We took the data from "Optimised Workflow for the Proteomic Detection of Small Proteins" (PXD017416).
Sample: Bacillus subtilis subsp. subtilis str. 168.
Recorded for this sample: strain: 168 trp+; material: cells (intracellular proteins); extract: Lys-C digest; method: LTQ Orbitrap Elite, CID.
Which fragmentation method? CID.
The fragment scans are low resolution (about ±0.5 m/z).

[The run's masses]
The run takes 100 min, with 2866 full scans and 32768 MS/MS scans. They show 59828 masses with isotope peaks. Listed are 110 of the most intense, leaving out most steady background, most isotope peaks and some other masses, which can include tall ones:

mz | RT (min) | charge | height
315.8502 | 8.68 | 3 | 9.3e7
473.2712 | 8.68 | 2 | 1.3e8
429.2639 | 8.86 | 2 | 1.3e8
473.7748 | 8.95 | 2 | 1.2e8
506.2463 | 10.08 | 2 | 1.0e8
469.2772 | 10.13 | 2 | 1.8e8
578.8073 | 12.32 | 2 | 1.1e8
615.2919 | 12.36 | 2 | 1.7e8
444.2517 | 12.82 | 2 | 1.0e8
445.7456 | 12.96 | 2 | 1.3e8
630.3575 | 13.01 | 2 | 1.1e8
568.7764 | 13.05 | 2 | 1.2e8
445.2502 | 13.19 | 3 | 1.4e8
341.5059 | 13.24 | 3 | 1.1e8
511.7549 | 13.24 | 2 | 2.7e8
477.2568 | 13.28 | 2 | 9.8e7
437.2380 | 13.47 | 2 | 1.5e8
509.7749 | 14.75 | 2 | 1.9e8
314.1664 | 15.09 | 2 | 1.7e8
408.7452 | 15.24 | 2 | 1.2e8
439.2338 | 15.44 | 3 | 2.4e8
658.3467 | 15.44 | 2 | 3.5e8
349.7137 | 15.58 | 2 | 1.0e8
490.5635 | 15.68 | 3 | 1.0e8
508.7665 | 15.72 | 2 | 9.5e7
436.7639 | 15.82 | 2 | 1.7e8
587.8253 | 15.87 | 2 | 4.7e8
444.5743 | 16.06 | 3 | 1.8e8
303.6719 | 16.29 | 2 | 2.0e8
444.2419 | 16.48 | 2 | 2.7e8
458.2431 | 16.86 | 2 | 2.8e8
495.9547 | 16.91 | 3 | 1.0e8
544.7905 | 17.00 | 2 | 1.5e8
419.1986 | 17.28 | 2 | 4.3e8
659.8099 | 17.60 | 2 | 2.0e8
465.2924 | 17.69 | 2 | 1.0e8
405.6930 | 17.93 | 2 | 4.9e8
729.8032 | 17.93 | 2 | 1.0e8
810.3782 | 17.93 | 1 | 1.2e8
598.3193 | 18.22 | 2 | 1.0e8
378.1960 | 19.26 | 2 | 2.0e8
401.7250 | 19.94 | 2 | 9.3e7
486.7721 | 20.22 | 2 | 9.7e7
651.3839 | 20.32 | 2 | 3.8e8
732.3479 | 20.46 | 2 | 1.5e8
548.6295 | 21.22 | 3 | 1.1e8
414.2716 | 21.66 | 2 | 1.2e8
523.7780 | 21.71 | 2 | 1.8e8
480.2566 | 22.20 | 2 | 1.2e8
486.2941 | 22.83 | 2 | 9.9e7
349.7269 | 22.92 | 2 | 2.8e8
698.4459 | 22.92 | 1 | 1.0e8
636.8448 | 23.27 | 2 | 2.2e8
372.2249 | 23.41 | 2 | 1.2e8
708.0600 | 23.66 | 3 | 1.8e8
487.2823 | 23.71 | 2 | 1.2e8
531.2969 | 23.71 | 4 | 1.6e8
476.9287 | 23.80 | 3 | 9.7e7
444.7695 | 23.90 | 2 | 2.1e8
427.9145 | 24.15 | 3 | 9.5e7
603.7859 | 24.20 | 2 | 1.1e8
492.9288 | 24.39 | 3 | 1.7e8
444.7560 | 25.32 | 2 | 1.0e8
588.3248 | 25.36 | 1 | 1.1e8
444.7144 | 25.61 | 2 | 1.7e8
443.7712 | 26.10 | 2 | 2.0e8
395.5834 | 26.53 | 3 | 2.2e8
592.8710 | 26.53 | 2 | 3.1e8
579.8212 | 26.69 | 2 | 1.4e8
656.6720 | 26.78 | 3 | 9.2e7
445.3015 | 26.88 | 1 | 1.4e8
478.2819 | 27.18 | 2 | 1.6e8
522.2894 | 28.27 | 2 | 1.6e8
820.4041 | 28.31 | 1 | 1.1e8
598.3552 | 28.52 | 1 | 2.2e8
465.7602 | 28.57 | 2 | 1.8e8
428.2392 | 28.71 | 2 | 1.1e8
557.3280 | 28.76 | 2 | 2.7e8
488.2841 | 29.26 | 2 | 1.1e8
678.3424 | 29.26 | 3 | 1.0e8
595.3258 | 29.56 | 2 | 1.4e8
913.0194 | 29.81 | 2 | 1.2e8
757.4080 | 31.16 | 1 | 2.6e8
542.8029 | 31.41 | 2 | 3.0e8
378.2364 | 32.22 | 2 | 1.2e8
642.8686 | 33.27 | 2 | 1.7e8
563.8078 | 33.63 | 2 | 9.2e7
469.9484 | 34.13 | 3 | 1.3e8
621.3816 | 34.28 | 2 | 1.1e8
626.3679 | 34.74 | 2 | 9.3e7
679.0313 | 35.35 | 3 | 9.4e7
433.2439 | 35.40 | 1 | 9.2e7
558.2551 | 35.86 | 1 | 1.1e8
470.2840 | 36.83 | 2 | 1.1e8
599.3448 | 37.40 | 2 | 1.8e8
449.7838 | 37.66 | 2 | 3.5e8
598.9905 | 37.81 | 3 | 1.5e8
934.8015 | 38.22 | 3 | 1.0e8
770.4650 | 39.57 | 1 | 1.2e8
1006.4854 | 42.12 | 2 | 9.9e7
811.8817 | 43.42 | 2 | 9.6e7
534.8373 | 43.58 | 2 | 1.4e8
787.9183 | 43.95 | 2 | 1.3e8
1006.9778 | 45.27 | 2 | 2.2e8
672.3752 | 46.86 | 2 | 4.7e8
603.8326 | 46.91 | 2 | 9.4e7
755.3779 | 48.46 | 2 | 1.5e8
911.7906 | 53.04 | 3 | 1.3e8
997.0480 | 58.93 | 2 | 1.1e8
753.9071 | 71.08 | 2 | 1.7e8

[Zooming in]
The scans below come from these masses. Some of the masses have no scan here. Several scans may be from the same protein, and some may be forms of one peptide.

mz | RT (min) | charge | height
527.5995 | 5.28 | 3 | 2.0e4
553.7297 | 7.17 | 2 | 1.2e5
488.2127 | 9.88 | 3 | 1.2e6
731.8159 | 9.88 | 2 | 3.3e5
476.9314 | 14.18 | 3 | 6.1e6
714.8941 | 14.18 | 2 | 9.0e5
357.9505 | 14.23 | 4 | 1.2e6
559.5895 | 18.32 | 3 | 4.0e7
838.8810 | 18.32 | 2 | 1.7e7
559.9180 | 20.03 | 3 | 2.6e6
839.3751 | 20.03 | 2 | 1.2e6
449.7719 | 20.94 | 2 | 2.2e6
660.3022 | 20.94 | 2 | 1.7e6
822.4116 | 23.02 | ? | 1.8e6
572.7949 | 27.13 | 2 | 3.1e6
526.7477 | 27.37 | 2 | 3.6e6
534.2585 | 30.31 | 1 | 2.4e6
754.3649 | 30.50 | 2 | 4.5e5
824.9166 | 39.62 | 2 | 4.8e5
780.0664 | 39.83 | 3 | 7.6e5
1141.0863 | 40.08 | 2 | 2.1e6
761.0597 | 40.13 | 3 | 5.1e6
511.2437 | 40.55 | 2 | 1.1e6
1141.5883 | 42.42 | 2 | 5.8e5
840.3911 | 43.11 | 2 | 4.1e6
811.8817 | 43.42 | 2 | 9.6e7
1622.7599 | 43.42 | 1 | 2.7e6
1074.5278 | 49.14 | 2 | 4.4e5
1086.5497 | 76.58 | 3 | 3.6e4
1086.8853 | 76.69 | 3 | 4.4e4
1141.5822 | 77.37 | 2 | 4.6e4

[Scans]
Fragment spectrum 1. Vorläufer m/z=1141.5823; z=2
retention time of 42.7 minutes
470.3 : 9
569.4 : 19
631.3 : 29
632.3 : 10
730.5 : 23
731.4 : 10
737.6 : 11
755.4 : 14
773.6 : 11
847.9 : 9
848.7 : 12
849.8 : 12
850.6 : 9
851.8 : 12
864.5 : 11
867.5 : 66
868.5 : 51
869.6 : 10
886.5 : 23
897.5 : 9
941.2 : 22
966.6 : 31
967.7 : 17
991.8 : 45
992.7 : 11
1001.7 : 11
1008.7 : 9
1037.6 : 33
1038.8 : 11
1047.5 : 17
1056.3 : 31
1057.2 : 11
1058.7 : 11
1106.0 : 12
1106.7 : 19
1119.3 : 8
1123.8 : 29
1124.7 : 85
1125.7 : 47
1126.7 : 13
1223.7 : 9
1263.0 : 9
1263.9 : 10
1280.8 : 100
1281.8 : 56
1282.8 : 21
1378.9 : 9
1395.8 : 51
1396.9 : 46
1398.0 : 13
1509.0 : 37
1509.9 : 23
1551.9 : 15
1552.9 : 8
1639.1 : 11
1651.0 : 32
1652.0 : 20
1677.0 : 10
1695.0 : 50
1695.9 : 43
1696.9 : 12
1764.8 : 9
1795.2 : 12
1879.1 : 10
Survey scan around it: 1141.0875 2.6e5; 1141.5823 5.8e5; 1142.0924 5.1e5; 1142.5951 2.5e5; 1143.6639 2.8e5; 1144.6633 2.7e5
Ion assignments: 470.3 [b5-H2O]; 569.4 [b6-H2O]; 631.3 [y6]; 632.3 [y6 isotope]; 730.5 [y7]; 731.4 [y7 isotope]; 755.4 [b8-H2O]; 773.6 [b8]; 867.5 [y8]; 886.5 [b9]; 897.5 [y18++]; 941.2 [y19++]; 966.6 [y9]; 967.7 [y9 isotope]; 991.8 [y20++]; 1037.6 [y10]; 1038.8 [y10 isotope]; 1056.3 [y21++]; 1058.7 [b11]; 1106.7 [y11-H2O]; 1124.7 [y11]; 1125.7 [y11 isotope]; 1223.7 [y12]; 1280.8 [y13]; 1281.8 [y13 isotope]; 1395.8 [y14]; 1396.9 [y14 isotope]; 1509.0 [y15]; 1509.9 [y15 isotope]; 1551.9 [b16]; 1552.9 [b16 isotope]; 1651.0 [b17]; 1652.0 [b17 isotope]; 1677.0 [y17-H2O]; 1695.0 [y17]; 1695.9 [y17 isotope]; 1764.8 [b18]
Proposed peptides:
1. AVETSVGELDGVSAVHVNLEAGK isolated at M+1	90%
Source protein: Copper chaperone CopZ (copZ, O32221)

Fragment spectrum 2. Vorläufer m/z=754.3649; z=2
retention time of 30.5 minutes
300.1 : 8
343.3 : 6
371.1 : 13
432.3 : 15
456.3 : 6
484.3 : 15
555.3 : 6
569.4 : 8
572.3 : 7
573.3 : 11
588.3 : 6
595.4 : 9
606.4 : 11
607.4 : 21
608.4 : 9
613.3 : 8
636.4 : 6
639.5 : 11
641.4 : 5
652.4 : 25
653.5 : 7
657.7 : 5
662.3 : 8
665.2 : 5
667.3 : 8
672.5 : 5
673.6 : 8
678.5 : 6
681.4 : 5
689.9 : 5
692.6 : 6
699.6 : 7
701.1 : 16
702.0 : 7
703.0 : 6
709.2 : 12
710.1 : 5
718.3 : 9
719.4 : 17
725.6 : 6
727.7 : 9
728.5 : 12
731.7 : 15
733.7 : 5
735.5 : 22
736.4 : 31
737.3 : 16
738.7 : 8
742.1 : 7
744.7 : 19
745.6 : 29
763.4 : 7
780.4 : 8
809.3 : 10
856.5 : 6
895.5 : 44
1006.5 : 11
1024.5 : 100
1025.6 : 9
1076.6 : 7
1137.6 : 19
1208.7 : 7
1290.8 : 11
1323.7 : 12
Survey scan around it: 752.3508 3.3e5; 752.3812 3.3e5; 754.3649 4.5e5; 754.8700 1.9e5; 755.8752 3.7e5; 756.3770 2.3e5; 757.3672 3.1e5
Ion assignments: 300.1 [b3]; 343.3 [a4]; 371.1 [b4]; 432.3 [y4]; 456.3 [a5]; 484.3 [b5]; 569.4 [y10++]; 595.4 [y5 or b6-H2O]; 613.3 [b6]; 652.4 [y6]; 653.5 [y6 isotope]; 662.3 [y12++]; 728.5 [b7]; 745.6 [precursor-H2O++]; 763.4 [y7-NH3]; 780.4 [y7]; 856.5 [b8]; 895.5 [y8]; 1006.5 [y9-H2O]; 1024.5 [y9]; 1025.6 [y9 isotope]; 1076.6 [b10]; 1137.6 [y10]; 1208.7 [y11]; 1290.8 [b12]; 1323.7 [y12]
Proposed peptides:
1. IADAIEDQGYDVAK	99%
Source protein: Copper chaperone CopZ (copZ, O32221)

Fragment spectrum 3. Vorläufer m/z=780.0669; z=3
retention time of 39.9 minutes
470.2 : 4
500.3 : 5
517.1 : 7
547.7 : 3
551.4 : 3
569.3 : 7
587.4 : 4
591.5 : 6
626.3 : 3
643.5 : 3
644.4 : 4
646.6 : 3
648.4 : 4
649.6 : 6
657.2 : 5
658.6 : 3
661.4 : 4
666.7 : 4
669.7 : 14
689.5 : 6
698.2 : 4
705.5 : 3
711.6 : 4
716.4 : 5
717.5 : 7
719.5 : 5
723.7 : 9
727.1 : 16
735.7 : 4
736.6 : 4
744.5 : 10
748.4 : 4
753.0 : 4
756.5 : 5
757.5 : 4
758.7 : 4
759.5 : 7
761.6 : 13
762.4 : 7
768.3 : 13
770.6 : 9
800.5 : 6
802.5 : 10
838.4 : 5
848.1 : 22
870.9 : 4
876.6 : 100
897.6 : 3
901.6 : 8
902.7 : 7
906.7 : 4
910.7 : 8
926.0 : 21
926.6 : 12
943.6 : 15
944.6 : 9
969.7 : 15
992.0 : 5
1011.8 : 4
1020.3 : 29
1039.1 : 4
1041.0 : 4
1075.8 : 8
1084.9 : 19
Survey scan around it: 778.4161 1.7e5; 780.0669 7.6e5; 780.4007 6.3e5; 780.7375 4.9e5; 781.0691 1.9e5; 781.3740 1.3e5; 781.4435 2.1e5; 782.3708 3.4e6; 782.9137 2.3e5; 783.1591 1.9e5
Ion assignments: 587.4 [b6]; 644.4 [b7]; 669.7 [y13++]; 723.7 [y21+++]; 727.1 [y14++]; 848.1 [y16++]; 876.6 [y17++]; 926.0 [y18++]; 969.7 [y19++]; 1020.3 [y20++]; 1084.9 [y21++]
Proposed peptides:
1. AVETSVGELDGVSAVH(cam)VNLEAGK	40%
2. AVETSVGELDGVSAVHVNLE(cam)AGK	25%
3. another sequence or form	35%
Same sequence; the site is what is uncertain.
Source protein: Copper chaperone CopZ (copZ, O32221), if the peptide is right

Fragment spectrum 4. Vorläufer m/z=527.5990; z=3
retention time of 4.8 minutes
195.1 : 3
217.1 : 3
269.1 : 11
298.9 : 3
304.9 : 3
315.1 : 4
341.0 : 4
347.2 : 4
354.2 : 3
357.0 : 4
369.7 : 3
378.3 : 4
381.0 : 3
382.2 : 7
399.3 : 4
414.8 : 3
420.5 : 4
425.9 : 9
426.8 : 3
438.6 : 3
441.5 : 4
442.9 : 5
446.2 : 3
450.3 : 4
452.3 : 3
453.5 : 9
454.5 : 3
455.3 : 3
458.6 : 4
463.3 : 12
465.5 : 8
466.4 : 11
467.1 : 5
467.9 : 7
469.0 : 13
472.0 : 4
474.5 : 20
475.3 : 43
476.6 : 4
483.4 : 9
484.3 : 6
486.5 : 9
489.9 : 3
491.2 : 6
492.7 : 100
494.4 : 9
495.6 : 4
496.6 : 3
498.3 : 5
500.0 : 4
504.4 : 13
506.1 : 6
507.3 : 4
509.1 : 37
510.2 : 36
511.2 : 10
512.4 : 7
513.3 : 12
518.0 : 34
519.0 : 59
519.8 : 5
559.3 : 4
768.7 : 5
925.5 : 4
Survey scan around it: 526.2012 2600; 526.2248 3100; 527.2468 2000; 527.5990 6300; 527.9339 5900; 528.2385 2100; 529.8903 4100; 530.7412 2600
Ion assignments: 469.0 [y3]; 475.3 [b4-NH3]; 492.7 [b8++]
Proposed peptides:
1. KSYIYIDTGAMYR	60%
2. another sequence or form	40%
Source protein: Cytidylate kinase (cmk, P38493), if the peptide is right

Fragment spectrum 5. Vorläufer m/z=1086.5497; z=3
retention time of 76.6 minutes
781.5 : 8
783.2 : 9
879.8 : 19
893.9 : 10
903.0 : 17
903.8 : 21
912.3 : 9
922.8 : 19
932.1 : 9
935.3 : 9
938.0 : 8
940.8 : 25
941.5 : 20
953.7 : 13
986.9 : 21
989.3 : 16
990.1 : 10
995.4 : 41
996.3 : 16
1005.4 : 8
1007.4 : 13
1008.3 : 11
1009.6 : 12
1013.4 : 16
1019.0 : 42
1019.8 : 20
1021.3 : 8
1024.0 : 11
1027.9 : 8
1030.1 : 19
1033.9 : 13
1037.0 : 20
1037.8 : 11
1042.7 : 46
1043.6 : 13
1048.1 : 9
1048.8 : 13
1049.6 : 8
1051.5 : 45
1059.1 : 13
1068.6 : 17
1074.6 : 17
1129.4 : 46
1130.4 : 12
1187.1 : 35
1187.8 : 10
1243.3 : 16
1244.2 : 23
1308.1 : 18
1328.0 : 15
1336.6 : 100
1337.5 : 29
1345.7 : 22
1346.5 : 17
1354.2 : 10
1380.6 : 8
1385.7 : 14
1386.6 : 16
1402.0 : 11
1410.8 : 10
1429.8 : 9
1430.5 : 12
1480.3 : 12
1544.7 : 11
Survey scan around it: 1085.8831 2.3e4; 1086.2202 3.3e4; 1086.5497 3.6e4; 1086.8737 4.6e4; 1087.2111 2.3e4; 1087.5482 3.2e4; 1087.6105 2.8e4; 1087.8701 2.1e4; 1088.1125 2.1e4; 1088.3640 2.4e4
Ion assignments: 781.5 [y7]; 995.4 [y9]; 996.3 [y9 isotope]; 1051.5 [y20++]; 1129.4 [y22++]; 1187.1 [y23++]; 1243.3 [y24++]; 1336.6 [y26++]; 1380.6 [y13]; 1385.7 [y27++]
Proposed peptides:
1. AVETSVGELDGVSAVHVNLEAGKVDVSFDADK	90%
Source protein: Copper chaperone CopZ (copZ, O32221)

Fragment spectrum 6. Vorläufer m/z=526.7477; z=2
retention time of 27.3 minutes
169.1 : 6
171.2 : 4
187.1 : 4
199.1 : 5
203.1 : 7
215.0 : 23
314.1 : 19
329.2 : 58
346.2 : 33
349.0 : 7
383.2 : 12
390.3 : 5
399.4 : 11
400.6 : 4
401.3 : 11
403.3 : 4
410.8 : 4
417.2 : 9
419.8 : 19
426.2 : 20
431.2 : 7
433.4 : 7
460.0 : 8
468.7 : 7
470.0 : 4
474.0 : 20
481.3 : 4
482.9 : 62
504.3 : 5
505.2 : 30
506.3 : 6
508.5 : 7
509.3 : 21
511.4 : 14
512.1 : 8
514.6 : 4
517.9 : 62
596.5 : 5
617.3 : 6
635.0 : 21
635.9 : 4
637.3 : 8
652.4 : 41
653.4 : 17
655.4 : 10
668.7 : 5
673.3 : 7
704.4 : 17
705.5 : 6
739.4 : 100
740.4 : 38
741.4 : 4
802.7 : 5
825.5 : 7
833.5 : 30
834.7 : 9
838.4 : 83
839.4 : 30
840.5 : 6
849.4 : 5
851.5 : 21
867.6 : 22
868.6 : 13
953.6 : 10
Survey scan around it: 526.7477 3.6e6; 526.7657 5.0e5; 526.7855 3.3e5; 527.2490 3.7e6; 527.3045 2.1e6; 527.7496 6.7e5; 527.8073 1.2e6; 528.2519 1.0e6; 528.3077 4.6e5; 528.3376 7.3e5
Ion assignments: 187.1 [a2]; 215.0 [b2]; 314.1 [b3]; 383.2 [b4-H2O]; 390.3 [y3]; 401.3 [b4]; 419.8 [y7++]; 505.2 [y4]; 506.3 [y4 isotope]; 517.9 [precursor-H2O++]; 652.4 [y5]; 653.4 [y5 isotope]; 739.4 [y6]; 740.4 [y6 isotope]; 838.4 [y7]; 839.4 [y7 isotope]
Proposed peptides:
1. VDVSFDAD(cam)K	45%
2. VDVSFDADK(cam)	20%
3. VDVSFD(cam)ADK	10%
4. another sequence or form	25%
Same sequence; the site is what is uncertain.
Source protein: Copper chaperone CopZ (copZ, O32221), if the peptide is right

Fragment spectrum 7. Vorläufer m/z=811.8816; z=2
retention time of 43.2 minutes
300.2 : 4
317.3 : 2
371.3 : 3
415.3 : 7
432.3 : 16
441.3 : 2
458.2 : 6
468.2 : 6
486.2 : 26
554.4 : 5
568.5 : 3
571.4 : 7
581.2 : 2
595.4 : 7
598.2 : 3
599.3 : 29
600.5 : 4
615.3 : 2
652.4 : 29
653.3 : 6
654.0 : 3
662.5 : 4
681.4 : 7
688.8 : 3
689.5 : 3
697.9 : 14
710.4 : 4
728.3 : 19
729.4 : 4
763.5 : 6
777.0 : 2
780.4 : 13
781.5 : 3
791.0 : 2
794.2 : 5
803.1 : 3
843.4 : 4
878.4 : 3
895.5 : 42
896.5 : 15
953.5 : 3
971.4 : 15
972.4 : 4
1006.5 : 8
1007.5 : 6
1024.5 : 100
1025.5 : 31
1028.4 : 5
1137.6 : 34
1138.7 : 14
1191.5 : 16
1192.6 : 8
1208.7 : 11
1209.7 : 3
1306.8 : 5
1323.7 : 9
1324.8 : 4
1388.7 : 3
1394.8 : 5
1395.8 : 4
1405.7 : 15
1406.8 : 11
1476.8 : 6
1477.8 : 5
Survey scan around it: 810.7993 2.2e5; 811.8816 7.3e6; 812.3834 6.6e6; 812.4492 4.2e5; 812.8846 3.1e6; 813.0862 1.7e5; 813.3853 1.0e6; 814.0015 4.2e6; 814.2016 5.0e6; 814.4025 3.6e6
Relative to scan 2, the neutral mass is about 115.03 Da heavier. Recurring here: that scan's y6, y7, y8, y9, y10, y11, y12 and y12++. Shifted by that mass: scan 2's b4 to 486.2 (b5 here), b5 to 599.3 (b6 here), b6 to 728.3 (b7 here), b7 to 843.4 (b8 here), b8 to 971.4 (b9 here).
Ion assignments: 317.3 [y3]; 432.3 [y4]; 458.2 [a5]; 468.2 [b5-H2O]; 486.2 [b5]; 571.4 [a6]; 595.4 [y5]; 599.3 [b6]; 600.5 [b6 isotope]; 652.4 [y6]; 653.3 [y6 isotope]; 662.5 [y12++]; 697.9 [y13++]; 710.4 [b7-H2O]; 728.3 [b7]; 729.4 [b7 isotope]; 763.5 [y7-NH3]; 780.4 [y7]; 781.5 [y7 isotope]; 803.1 [precursor-H2O++]; 843.4 [b8]; 878.4 [y8-NH3]; 895.5 [y8]; 896.5 [y8 isotope]; 953.5 [b9-H2O]; 971.4 [b9]; 972.4 [b9 isotope]; 1006.5 [y9-H2O]; 1024.5 [y9]; 1025.5 [y9 isotope]; 1028.4 [b10]; 1137.6 [y10]; 1138.7 [y10 isotope]; 1191.5 [b11]; 1192.6 [b11 isotope]; 1208.7 [y11]; 1209.7 [y11 isotope]; 1323.7 [y12]; 1324.8 [y12 isotope]; 1388.7 [b13-NH3]; 1394.8 [y13]; 1395.8 [y13 isotope]; 1405.7 [b13]; 1406.8 [b13 isotope]; 1476.8 [b14]; 1477.8 [b14 isotope]
Proposed peptides:
1. DIADAIEDQGYDVAK	99%
Source protein: Copper chaperone CopZ (copZ, O32221)

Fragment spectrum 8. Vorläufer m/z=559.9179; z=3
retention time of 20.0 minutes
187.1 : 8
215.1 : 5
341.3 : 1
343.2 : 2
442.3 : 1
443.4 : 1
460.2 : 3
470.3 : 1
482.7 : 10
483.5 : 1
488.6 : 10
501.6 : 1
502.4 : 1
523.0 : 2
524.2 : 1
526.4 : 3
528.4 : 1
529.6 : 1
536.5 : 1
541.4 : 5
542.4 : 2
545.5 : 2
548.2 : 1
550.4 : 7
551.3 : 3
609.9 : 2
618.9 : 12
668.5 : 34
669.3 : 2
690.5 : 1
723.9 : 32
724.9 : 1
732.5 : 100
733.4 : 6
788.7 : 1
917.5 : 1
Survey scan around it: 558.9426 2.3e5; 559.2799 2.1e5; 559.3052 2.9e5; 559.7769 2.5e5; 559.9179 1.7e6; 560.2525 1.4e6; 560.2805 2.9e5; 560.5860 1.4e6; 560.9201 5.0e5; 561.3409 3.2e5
Ion assignments: 187.1 [a2]; 215.1 [b2]; 343.2 [b3]; 460.2 [y7++]; 482.7 [y12-H2O+++]; 488.6 [y12+++]; 618.9 [y10++]; 668.5 [y11++]; 732.5 [y12++]
Proposed peptides:
1. TLQVEGMSC(cam)Q(deam)HC(cam)VK	85%
2. another sequence or form	15%
Source protein: Copper chaperone CopZ (copZ, O32221)

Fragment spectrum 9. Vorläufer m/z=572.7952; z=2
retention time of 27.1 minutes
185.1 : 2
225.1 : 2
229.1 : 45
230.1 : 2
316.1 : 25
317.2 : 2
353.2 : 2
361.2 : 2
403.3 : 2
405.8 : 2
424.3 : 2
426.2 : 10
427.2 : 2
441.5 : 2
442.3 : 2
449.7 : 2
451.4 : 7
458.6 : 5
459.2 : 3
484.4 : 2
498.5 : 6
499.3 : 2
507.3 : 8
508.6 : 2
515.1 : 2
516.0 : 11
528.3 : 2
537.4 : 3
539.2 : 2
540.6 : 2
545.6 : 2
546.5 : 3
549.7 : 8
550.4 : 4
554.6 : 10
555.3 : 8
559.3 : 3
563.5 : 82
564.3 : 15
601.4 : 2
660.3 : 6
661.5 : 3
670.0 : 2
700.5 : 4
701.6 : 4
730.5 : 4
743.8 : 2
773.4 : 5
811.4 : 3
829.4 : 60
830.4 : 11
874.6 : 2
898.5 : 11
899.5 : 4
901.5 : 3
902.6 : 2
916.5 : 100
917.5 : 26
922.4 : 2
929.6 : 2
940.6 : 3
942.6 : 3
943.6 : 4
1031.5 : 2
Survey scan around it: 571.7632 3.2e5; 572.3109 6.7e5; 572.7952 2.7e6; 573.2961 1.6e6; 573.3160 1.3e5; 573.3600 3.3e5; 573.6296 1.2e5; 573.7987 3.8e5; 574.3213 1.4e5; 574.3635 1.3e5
Ion assignments: 229.1 [b2 or y2]; 316.1 [y3 or b3]; 507.3 [b9++ or y9-H2O++]; 563.5 [precursor-H2O++]; 700.5 [y6]; 829.4 [y7]; 830.4 [y7 isotope]; 898.5 [y8-H2O or b8-H2O]; 916.5 [y8]; 917.5 [y8 isotope]
Proposed peptides:
1. LDSEREVSPL	99%
Source protein: Cytidylate kinase (cmk, P38493)

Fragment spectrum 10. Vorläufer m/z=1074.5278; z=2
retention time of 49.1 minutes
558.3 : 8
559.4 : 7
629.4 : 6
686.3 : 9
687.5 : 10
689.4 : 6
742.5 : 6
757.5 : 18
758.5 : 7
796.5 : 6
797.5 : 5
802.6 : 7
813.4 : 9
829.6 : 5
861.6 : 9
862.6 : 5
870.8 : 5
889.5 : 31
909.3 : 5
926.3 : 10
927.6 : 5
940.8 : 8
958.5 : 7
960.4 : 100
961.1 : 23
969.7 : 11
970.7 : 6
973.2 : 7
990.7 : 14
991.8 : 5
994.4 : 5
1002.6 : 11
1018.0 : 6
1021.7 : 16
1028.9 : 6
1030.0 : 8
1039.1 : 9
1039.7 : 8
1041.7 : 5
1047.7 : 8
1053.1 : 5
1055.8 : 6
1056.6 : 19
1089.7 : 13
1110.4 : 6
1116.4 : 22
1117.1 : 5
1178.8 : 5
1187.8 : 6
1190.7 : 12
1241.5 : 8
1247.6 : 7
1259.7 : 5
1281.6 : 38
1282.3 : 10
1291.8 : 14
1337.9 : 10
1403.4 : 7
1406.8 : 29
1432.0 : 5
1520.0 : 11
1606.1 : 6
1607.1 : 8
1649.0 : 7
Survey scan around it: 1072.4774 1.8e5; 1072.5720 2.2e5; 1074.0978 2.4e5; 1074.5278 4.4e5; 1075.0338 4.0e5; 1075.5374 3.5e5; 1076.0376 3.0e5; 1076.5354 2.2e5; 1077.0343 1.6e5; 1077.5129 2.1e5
Ion assignments: 629.4 [b6]; 689.4 [y6]; 742.5 [b7]; 802.6 [y7]; 889.5 [y8]; 958.5 [b9]; 1002.6 [y9]; 1039.1 [y19++]; 1041.7 [b10-H2O]; 1089.7 [y10]; 1190.7 [y11]; 1259.7 [b12]; 1291.8 [y12]; 1406.8 [y13]; 1520.0 [y14]; 1649.0 [y15]
Proposed peptides:
1. AEDALEIDTTSLSIQEVADK	99%
Source protein: Cytidylate kinase (cmk, P38493)

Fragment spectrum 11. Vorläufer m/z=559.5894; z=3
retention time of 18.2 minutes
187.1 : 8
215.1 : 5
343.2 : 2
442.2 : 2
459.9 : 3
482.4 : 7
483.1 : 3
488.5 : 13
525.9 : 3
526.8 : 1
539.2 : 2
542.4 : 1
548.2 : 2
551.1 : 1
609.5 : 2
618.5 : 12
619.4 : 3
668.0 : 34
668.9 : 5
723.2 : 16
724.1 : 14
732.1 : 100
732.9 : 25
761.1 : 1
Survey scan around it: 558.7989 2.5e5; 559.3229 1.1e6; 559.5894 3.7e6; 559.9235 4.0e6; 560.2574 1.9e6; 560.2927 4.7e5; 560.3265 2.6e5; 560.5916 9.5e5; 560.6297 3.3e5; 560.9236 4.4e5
Compared with scan 8, the neutral mass is about 0.99 Da lighter. Shared peaks include scan 8's b2, b3, y7++, y10++, y11++, y12++ and y12+++.
Ion assignments: 187.1 [a2]; 215.1 [b2]; 343.2 [b3]; 459.9 [y7++]; 488.5 [y12+++]; 618.5 [y10++]; 668.0 [y11++]; 723.2 [y12-H2O++ or y12-NH3++]; 732.1 [y12++]
Proposed peptides:
1. TLQVEGMSC(cam)QHC(cam)VK	90%
Source protein: Copper chaperone CopZ (copZ, O32221)

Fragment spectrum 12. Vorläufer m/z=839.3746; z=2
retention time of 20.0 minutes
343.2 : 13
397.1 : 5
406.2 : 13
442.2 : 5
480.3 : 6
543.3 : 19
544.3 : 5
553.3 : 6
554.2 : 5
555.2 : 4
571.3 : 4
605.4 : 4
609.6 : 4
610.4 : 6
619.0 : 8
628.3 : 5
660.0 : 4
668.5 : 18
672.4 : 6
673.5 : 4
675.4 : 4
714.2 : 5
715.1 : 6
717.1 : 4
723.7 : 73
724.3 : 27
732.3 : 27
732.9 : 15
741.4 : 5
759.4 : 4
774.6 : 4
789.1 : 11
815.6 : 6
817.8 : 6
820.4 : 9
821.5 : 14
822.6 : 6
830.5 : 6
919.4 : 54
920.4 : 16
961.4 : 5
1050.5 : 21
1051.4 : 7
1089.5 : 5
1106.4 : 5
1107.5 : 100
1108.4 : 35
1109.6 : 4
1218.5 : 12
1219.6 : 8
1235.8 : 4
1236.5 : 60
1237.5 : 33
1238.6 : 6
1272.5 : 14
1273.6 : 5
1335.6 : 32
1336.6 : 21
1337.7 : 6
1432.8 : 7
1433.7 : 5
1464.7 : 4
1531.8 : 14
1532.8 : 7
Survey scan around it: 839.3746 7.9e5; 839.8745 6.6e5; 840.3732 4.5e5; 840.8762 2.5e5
Same neutral mass as scan 8, in a different charge state and at about the same time. Recurring here: that scan's b3, y10++, y11++ and y12++.
Ion assignments: 343.2 [b3]; 406.2 [y3]; 442.2 [b4]; 543.3 [y4]; 544.3 [y4 isotope]; 553.3 [b5-H2O]; 571.3 [b5]; 610.4 [b6-H2O]; 619.0 [y10++]; 628.3 [b6]; 668.5 [y11++]; 672.4 [y5]; 732.3 [y12++]; 741.4 [b7-H2O]; 759.4 [b7]; 789.1 [y13++]; 830.5 [precursor-H2O++]; 919.4 [y7]; 920.4 [y7 isotope]; 1050.5 [y8]; 1051.4 [y8 isotope]; 1089.5 [y9-H2O]; 1107.5 [y9]; 1108.4 [y9 isotope]; 1218.5 [y10-H2O]; 1236.5 [y10]; 1237.5 [y10 isotope]; 1272.5 [b11]; 1273.6 [b11 isotope]; 1335.6 [y11]; 1336.6 [y11 isotope]; 1531.8 [b13]; 1532.8 [b13 isotope]
Proposed peptides:
1. TLQVEGMSC(cam)Q(deam)HC(cam)VK	98%
Source protein: Copper chaperone CopZ (copZ, O32221)

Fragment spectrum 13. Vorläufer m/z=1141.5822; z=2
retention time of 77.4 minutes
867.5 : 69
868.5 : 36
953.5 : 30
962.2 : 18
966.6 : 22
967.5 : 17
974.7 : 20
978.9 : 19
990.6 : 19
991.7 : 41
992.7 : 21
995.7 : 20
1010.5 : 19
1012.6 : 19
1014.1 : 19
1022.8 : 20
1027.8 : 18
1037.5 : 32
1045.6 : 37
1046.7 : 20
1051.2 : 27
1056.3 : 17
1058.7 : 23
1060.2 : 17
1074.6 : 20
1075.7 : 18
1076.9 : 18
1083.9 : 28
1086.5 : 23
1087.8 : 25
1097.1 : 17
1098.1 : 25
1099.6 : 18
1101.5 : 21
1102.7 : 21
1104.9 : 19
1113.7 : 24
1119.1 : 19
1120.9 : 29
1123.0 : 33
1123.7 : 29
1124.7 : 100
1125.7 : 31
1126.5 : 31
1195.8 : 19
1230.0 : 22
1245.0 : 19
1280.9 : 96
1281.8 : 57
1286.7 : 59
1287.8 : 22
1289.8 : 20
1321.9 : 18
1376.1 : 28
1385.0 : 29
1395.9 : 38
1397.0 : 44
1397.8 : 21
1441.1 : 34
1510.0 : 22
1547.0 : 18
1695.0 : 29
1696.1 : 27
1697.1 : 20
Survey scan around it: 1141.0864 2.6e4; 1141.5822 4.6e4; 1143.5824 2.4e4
Ion assignments: 867.5 [y8]; 868.5 [y8 isotope]; 966.6 [y9]; 967.5 [y9 isotope]; 991.7 [y20++]; 1037.5 [y10]; 1056.3 [y21++]; 1058.7 [b11]; 1124.7 [y11]; 1125.7 [y11 isotope]; 1280.9 [y13]; 1281.8 [y13 isotope]; 1395.9 [y14]; 1695.0 [y17]; 1696.1 [y17 isotope]
Proposed peptides:
1. AVETSVGELDGVSAVHVNLEAGK isolated at M+1	75%
2. another sequence or form	25%
Source protein: Copper chaperone CopZ (copZ, O32221), if the peptide is right

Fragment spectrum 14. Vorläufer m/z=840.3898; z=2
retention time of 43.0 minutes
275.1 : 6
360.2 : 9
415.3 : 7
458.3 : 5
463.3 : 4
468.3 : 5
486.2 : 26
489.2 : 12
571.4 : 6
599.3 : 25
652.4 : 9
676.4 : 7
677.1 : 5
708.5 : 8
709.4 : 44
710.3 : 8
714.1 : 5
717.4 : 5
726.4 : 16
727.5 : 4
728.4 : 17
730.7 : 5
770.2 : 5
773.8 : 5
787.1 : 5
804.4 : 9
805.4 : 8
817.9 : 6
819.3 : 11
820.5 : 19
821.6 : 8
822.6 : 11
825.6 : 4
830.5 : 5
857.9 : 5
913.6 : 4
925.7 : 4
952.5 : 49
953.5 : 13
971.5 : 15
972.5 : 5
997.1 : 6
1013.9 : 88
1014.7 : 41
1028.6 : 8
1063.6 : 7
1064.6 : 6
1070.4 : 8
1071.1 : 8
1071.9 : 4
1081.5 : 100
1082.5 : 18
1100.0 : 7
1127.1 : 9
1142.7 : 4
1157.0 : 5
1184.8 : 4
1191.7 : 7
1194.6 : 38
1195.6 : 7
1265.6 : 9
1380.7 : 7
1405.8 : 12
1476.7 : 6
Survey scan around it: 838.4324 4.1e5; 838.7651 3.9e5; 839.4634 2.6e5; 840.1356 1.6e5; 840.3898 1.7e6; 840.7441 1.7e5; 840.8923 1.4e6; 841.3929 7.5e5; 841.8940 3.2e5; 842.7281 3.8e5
Ion assignments: none made
Proposed peptides: no peptide assigned

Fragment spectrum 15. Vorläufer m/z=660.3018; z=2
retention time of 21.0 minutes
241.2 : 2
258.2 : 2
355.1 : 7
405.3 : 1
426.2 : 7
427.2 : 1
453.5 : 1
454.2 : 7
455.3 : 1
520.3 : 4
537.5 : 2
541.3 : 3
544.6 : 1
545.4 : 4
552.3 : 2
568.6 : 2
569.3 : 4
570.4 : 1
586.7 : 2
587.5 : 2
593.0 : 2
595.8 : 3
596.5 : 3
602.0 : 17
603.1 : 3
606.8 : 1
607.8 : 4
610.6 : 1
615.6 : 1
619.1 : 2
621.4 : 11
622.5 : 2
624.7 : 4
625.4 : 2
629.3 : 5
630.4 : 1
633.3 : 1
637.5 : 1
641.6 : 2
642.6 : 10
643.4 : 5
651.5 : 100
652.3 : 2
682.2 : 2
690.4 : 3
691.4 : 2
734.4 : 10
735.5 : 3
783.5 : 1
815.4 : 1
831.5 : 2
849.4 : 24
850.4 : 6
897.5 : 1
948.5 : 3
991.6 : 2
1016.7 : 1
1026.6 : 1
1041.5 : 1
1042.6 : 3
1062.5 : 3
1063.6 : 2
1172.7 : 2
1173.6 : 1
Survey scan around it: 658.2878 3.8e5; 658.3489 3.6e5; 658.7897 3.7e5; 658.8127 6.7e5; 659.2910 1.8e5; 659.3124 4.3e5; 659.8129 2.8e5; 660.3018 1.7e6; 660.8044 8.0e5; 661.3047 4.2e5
Ion assignments: 355.1 [b3-NH3]; 454.2 [b4-NH3]; 455.3 [b4-NH3 isotope]; 520.3 [y4]; 569.3 [b5-NH3]; 570.4 [b5-NH3 isotope]; 596.5 [y10++]; 621.4 [y5]; 622.5 [y5 isotope]; 651.5 [precursor-H2O++]; 734.4 [y6]; 735.5 [y6 isotope]; 849.4 [y7]; 850.4 [y7 isotope]; 948.5 [y8]; 1062.5 [y9]; 1063.6 [y9 isotope]
Proposed peptides:
1. QENVDLTDEEK	99%
Source protein: Cytidylate kinase (cmk, P38493)

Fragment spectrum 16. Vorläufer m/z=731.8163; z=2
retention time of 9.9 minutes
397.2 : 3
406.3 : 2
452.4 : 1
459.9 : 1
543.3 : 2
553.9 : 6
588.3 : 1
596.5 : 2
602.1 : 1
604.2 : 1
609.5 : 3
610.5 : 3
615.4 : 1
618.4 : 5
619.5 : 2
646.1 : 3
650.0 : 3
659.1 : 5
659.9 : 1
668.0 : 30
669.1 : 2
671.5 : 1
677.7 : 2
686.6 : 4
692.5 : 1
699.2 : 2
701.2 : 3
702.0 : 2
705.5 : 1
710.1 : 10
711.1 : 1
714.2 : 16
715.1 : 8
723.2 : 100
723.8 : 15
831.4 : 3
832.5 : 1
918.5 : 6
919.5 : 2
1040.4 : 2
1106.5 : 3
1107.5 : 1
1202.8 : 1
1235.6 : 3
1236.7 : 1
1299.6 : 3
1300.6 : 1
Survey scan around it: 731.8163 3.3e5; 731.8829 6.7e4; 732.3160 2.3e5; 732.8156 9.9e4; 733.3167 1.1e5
Relative to scan 12, the neutral mass is about 215.12 Da lighter. The peaks in common include scan 12's y3, y4 and y11++.
Ion assignments: 397.2 [b4-NH3]; 406.3 [y3]; 543.3 [y4]; 553.9 [y9++]; 618.4 [y10++]; 668.0 [y11++]; 723.2 [precursor-H2O++]; 831.4 [y6]; 832.5 [y6 isotope]; 918.5 [y7]; 919.5 [y7 isotope]; 1106.5 [y9]; 1107.5 [y9 isotope]; 1235.6 [y10]; 1236.7 [y10 isotope]; 1299.6 [b11-NH3]; 1300.6 [b11-NH3 isotope]
Proposed peptides:
1. QVEGMSC(cam)QHC(cam)VK	99%
Source protein: Copper chaperone CopZ (copZ, O32221)

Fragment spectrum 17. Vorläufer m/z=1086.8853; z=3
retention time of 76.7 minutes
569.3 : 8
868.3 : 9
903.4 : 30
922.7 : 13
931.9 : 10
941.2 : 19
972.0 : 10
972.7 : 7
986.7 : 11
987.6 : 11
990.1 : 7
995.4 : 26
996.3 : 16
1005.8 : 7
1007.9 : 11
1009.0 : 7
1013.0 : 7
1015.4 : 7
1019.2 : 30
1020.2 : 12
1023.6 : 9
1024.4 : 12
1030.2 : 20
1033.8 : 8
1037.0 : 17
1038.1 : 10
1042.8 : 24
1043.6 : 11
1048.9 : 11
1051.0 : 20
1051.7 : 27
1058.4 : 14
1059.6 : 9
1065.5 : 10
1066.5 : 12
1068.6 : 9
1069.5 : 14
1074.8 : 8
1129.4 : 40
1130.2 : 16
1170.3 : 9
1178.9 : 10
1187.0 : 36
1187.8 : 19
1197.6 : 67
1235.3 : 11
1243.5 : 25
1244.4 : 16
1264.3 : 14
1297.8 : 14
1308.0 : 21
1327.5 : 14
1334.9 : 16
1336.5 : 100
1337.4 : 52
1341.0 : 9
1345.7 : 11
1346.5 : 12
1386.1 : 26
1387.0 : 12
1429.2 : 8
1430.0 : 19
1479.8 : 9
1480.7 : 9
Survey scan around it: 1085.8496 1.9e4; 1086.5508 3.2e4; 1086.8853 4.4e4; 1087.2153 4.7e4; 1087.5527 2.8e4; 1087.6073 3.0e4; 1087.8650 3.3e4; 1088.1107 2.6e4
Ion assignments: 569.3 [b6-H2O]; 868.3 [b9-H2O]; 922.7 [y17++]; 972.0 [y18++]; 995.4 [y9]; 996.3 [y9 isotope]; 1007.9 [y19++]; 1051.0 [y20++]; 1058.4 [b11]; 1129.4 [y22++]; 1187.0 [y23++]; 1243.5 [y24++]; 1308.0 [y25++]; 1336.5 [y26++]; 1386.1 [y27++]; 1429.2 [y28++]; 1479.8 [y29++]
Proposed peptides:
1. AVETSVGELDGVSAVHVNLEAGKVDVSFDADK isolated at M+1	70%
2. AVETSVGELDGVSAVHVN(deam)LEAGKVDVSFDADK	20%
The extra dalton could be deamidation or an isotope peak.
Source protein: Copper chaperone CopZ (copZ, O32221)

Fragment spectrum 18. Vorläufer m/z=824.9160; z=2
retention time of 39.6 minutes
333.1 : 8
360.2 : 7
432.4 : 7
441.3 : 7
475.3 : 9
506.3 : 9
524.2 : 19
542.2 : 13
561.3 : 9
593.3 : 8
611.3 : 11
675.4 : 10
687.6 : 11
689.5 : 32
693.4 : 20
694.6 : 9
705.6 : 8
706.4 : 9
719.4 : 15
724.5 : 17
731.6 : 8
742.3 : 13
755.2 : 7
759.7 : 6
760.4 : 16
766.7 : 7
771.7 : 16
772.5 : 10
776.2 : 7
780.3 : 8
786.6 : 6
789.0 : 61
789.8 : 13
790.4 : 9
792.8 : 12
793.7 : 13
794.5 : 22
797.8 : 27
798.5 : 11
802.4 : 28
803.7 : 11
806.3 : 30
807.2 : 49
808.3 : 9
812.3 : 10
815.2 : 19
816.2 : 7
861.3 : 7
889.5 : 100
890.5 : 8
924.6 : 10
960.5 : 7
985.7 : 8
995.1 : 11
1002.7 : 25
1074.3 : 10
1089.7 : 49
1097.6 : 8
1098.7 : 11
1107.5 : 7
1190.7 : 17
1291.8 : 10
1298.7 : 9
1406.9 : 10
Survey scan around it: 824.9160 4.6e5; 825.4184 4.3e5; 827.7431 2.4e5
Against scan 10, this peptide measures about 499.22 Da lighter. The peaks in common include that scan's y6, y7, y8, y9, y10, y11, y12 and y13. Moved by the same mass: that scan's b12 to 760.4 (b7 here).
Ion assignments: 333.1 [y3]; 432.4 [y4]; 441.3 [b4-H2O]; 542.2 [b5-H2O]; 561.3 [y5]; 689.5 [y6]; 760.4 [b7]; 802.4 [y7]; 889.5 [y8]; 890.5 [y8 isotope]; 960.5 [b9]; 985.7 [y9-NH3]; 1002.7 [y9]; 1089.7 [y10]; 1190.7 [y11]; 1291.8 [y12]; 1298.7 [b12-H2O]; 1406.9 [y13]
Proposed peptides:
1. EIDTTSLSIQEVADK	99%
Source protein: Cytidylate kinase (cmk, P38493)

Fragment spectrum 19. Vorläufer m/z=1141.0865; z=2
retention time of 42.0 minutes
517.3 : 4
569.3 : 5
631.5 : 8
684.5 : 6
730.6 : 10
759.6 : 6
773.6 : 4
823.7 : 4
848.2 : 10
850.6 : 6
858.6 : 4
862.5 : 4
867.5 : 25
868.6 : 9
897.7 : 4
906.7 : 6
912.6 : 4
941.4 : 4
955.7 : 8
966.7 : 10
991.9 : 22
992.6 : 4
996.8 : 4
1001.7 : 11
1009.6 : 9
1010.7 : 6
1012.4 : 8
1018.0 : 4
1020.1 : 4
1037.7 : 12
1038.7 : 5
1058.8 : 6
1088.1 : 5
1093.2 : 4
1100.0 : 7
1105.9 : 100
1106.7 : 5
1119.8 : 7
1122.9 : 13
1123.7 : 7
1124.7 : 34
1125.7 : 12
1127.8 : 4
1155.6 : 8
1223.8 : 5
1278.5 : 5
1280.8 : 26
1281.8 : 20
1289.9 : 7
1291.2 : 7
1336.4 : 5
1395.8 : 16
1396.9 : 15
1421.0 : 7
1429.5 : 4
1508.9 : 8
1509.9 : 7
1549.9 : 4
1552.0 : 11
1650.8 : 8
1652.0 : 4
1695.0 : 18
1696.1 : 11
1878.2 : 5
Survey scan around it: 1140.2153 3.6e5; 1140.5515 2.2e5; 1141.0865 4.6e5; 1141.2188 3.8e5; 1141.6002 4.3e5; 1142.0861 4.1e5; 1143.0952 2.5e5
Ion assignments: 517.3 [y5]; 569.3 [b6-H2O]; 631.5 [y6]; 730.6 [y7]; 773.6 [b8]; 848.2 [y17++]; 850.6 [y8-NH3]; 858.6 [a9]; 867.5 [y8]; 897.7 [y18++]; 966.7 [y9]; 991.9 [y20++]; 1001.7 [b10]; 1037.7 [y10]; 1038.7 [y10 isotope]; 1105.9 [y22++]; 1124.7 [y11]; 1125.7 [y11 isotope]; 1223.8 [y12]; 1280.8 [y13]; 1281.8 [y13 isotope]; 1395.8 [y14]; 1396.9 [y14 isotope]; 1508.9 [y15]; 1509.9 [y15 isotope]; 1552.0 [b16]; 1650.8 [b17]; 1652.0 [b17 isotope]; 1695.0 [y17]; 1696.1 [y17 isotope]; 1878.2 [b19]
Proposed peptides:
1. AVETSVGELDGVSAVHVNLEAGK	99%
Source protein: Copper chaperone CopZ (copZ, O32221)

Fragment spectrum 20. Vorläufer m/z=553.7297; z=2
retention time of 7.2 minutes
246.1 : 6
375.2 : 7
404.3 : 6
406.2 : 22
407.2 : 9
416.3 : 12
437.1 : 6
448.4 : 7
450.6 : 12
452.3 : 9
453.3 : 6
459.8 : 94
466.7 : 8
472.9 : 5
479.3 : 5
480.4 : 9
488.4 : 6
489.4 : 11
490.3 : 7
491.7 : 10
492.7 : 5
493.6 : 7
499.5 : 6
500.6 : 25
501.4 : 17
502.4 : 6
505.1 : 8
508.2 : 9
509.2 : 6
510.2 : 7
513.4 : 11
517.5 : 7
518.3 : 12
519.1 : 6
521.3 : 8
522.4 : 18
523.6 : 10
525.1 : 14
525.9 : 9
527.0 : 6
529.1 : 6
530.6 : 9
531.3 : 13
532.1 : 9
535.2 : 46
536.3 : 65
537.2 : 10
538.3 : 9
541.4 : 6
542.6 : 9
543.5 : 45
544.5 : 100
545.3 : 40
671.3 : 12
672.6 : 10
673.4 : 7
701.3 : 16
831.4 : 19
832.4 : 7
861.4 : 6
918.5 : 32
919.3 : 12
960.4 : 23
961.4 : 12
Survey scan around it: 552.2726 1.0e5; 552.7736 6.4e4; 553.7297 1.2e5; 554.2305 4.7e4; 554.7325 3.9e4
Relative to scan 16, this peptide measures about 356.17 Da lighter. Shared peaks include scan 16's y3, y4, y6 and y7.
Ion assignments: 246.1 [y2]; 406.2 [y3]; 416.3 [y6++]; 459.8 [y7++]; 543.5 [y4]; 544.5 [precursor-H2O++]; 671.3 [y5]; 701.3 [b6]; 831.4 [y6]; 832.4 [y6 isotope]; 861.4 [b7]; 918.5 [y7]; 919.3 [y7 isotope]; 960.4 [b8]; 961.4 [b8 isotope]
Proposed peptides:
1. GMSC(cam)QHC(cam)VK	99%
Source protein: Copper chaperone CopZ (copZ, O32221)

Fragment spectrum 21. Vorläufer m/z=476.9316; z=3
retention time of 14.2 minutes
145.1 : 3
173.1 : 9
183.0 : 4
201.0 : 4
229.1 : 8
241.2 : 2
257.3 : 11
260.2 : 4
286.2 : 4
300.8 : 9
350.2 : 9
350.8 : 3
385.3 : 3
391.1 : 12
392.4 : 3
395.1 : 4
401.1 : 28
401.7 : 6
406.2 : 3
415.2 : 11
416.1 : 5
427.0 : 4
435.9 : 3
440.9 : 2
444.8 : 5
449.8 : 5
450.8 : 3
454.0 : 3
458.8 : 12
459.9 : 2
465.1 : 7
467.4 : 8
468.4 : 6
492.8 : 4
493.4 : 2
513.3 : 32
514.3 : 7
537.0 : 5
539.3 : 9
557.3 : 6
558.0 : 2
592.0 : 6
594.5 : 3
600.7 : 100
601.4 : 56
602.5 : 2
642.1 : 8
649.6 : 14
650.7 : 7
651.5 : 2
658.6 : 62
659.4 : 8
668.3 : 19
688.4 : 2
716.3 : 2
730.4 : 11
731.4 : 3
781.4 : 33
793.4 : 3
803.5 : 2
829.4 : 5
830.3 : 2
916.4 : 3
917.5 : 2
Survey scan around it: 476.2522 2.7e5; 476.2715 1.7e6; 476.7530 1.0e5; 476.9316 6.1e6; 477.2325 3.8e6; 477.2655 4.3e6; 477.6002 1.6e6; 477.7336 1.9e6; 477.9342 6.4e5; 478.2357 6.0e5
Ion assignments: 229.1 [b2]; 257.3 [y4++]; 286.2 [y2-NH3]; 300.8 [y5++]; 350.2 [y6++]; 401.1 [y10+++]; 415.2 [b7++ or y7++]; 458.8 [b8++]; 492.8 [y8++]; 513.3 [y4]; 514.3 [y4 isotope]; 557.3 [y9++]; 600.7 [y10++]; 642.1 [b11++]; 649.6 [y11-H2O++]; 658.6 [y11++]; 730.4 [b6]; 731.4 [b6 isotope]; 829.4 [b7]; 830.3 [b7 isotope]; 916.4 [b8]; 917.5 [b8 isotope]
Proposed peptides:
1. LDSEREVSPLRK	99%
Source protein: Cytidylate kinase (cmk, P38493)

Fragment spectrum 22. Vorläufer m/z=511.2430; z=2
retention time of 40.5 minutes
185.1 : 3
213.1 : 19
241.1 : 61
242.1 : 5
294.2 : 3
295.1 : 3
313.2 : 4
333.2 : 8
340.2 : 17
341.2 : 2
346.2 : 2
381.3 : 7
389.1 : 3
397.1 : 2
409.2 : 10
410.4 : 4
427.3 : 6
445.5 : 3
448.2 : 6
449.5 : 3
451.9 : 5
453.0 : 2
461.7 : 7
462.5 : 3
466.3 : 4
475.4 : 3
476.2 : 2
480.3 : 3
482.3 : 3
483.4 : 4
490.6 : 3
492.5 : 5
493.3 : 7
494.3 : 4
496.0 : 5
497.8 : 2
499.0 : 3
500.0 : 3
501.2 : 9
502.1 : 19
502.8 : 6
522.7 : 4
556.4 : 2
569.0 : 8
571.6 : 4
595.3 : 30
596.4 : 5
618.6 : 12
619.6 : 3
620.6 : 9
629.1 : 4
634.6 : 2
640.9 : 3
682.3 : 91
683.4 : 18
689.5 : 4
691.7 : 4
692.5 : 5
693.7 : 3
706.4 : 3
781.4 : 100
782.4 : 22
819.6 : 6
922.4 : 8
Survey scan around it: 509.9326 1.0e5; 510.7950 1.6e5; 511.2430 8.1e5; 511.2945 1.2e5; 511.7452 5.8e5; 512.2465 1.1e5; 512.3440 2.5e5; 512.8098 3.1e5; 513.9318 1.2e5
Ion assignments: none made
Proposed peptides: no reliable match

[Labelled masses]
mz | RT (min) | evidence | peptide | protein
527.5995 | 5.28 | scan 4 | KSYIYIDTGAMYR (uncertain) | cmk, if the peptide is right
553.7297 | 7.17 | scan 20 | GMSC(cam)QHC(cam)VK | copZ
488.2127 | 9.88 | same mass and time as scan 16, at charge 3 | QVEGMSC(cam)QHC(cam)VK | copZ
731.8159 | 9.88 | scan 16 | QVEGMSC(cam)QHC(cam)VK | copZ
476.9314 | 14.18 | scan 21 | LDSEREVSPLRK | cmk
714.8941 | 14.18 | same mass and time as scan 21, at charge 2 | LDSEREVSPLRK | cmk
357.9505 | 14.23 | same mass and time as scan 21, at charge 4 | LDSEREVSPLRK | cmk
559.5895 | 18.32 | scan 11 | TLQVEGMSC(cam)QHC(cam)VK | copZ
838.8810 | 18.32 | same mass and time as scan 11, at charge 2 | TLQVEGMSC(cam)QHC(cam)VK | copZ
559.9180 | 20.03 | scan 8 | TLQVEGMSC(cam)Q(deam)HC(cam)VK | copZ
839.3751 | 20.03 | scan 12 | TLQVEGMSC(cam)Q(deam)HC(cam)VK | copZ
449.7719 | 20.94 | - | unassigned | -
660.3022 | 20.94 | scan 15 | QENVDLTDEEK | cmk
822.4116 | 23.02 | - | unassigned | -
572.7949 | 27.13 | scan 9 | LDSEREVSPL | cmk
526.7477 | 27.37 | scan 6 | VDVSFDAD(cam)K (only a guess) | copZ, if the peptide is right
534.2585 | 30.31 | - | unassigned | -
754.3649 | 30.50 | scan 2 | IADAIEDQGYDVAK | copZ
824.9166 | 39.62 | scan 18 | EIDTTSLSIQEVADK | cmk
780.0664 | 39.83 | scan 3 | AVETSVGELDGVSAVH(cam)VNLEAGK (only a guess) | copZ, if the peptide is right
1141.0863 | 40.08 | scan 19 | AVETSVGELDGVSAVHVNLEAGK | copZ
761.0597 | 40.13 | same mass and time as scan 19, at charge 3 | AVETSVGELDGVSAVHVNLEAGK | copZ
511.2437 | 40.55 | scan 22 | unassigned | -
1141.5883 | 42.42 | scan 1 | AVETSVGELDGVSAVHVNLEAGK isolated at M+1 | copZ
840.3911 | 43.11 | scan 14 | unassigned | -
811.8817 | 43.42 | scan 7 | DIADAIEDQGYDVAK | copZ
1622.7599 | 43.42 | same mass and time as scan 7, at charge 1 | DIADAIEDQGYDVAK | copZ
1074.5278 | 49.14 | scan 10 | AEDALEIDTTSLSIQEVADK | cmk
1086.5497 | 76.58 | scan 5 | AVETSVGELDGVSAVHVNLEAGKVDVSFDADK | copZ
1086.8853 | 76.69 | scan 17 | AVETSVGELDGVSAVHVNLEAGKVDVSFDADK isolated at M+1 (uncertain) | copZ
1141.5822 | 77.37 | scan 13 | AVETSVGELDGVSAVHVNLEAGK isolated at M+1 (uncertain) | copZ, if the peptide is right

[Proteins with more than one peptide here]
- Scans 1, 2, 5, 7, 8, 11, 12, 16, 17, 19 and 20: 7 peptides of Copper chaperone CopZ (copZ, O32221). These scans cover residues 5-50 and 55-69 of its 69 residues. Scans 3, 6 and 13 may belong here too.
- Scans 9, 10, 15, 18 and 21: 5 peptides of Cytidylate kinase (cmk, P38493). These scans cover residues 48-58 and 183-214 of its 224 residues. Scan 4 may belong here too.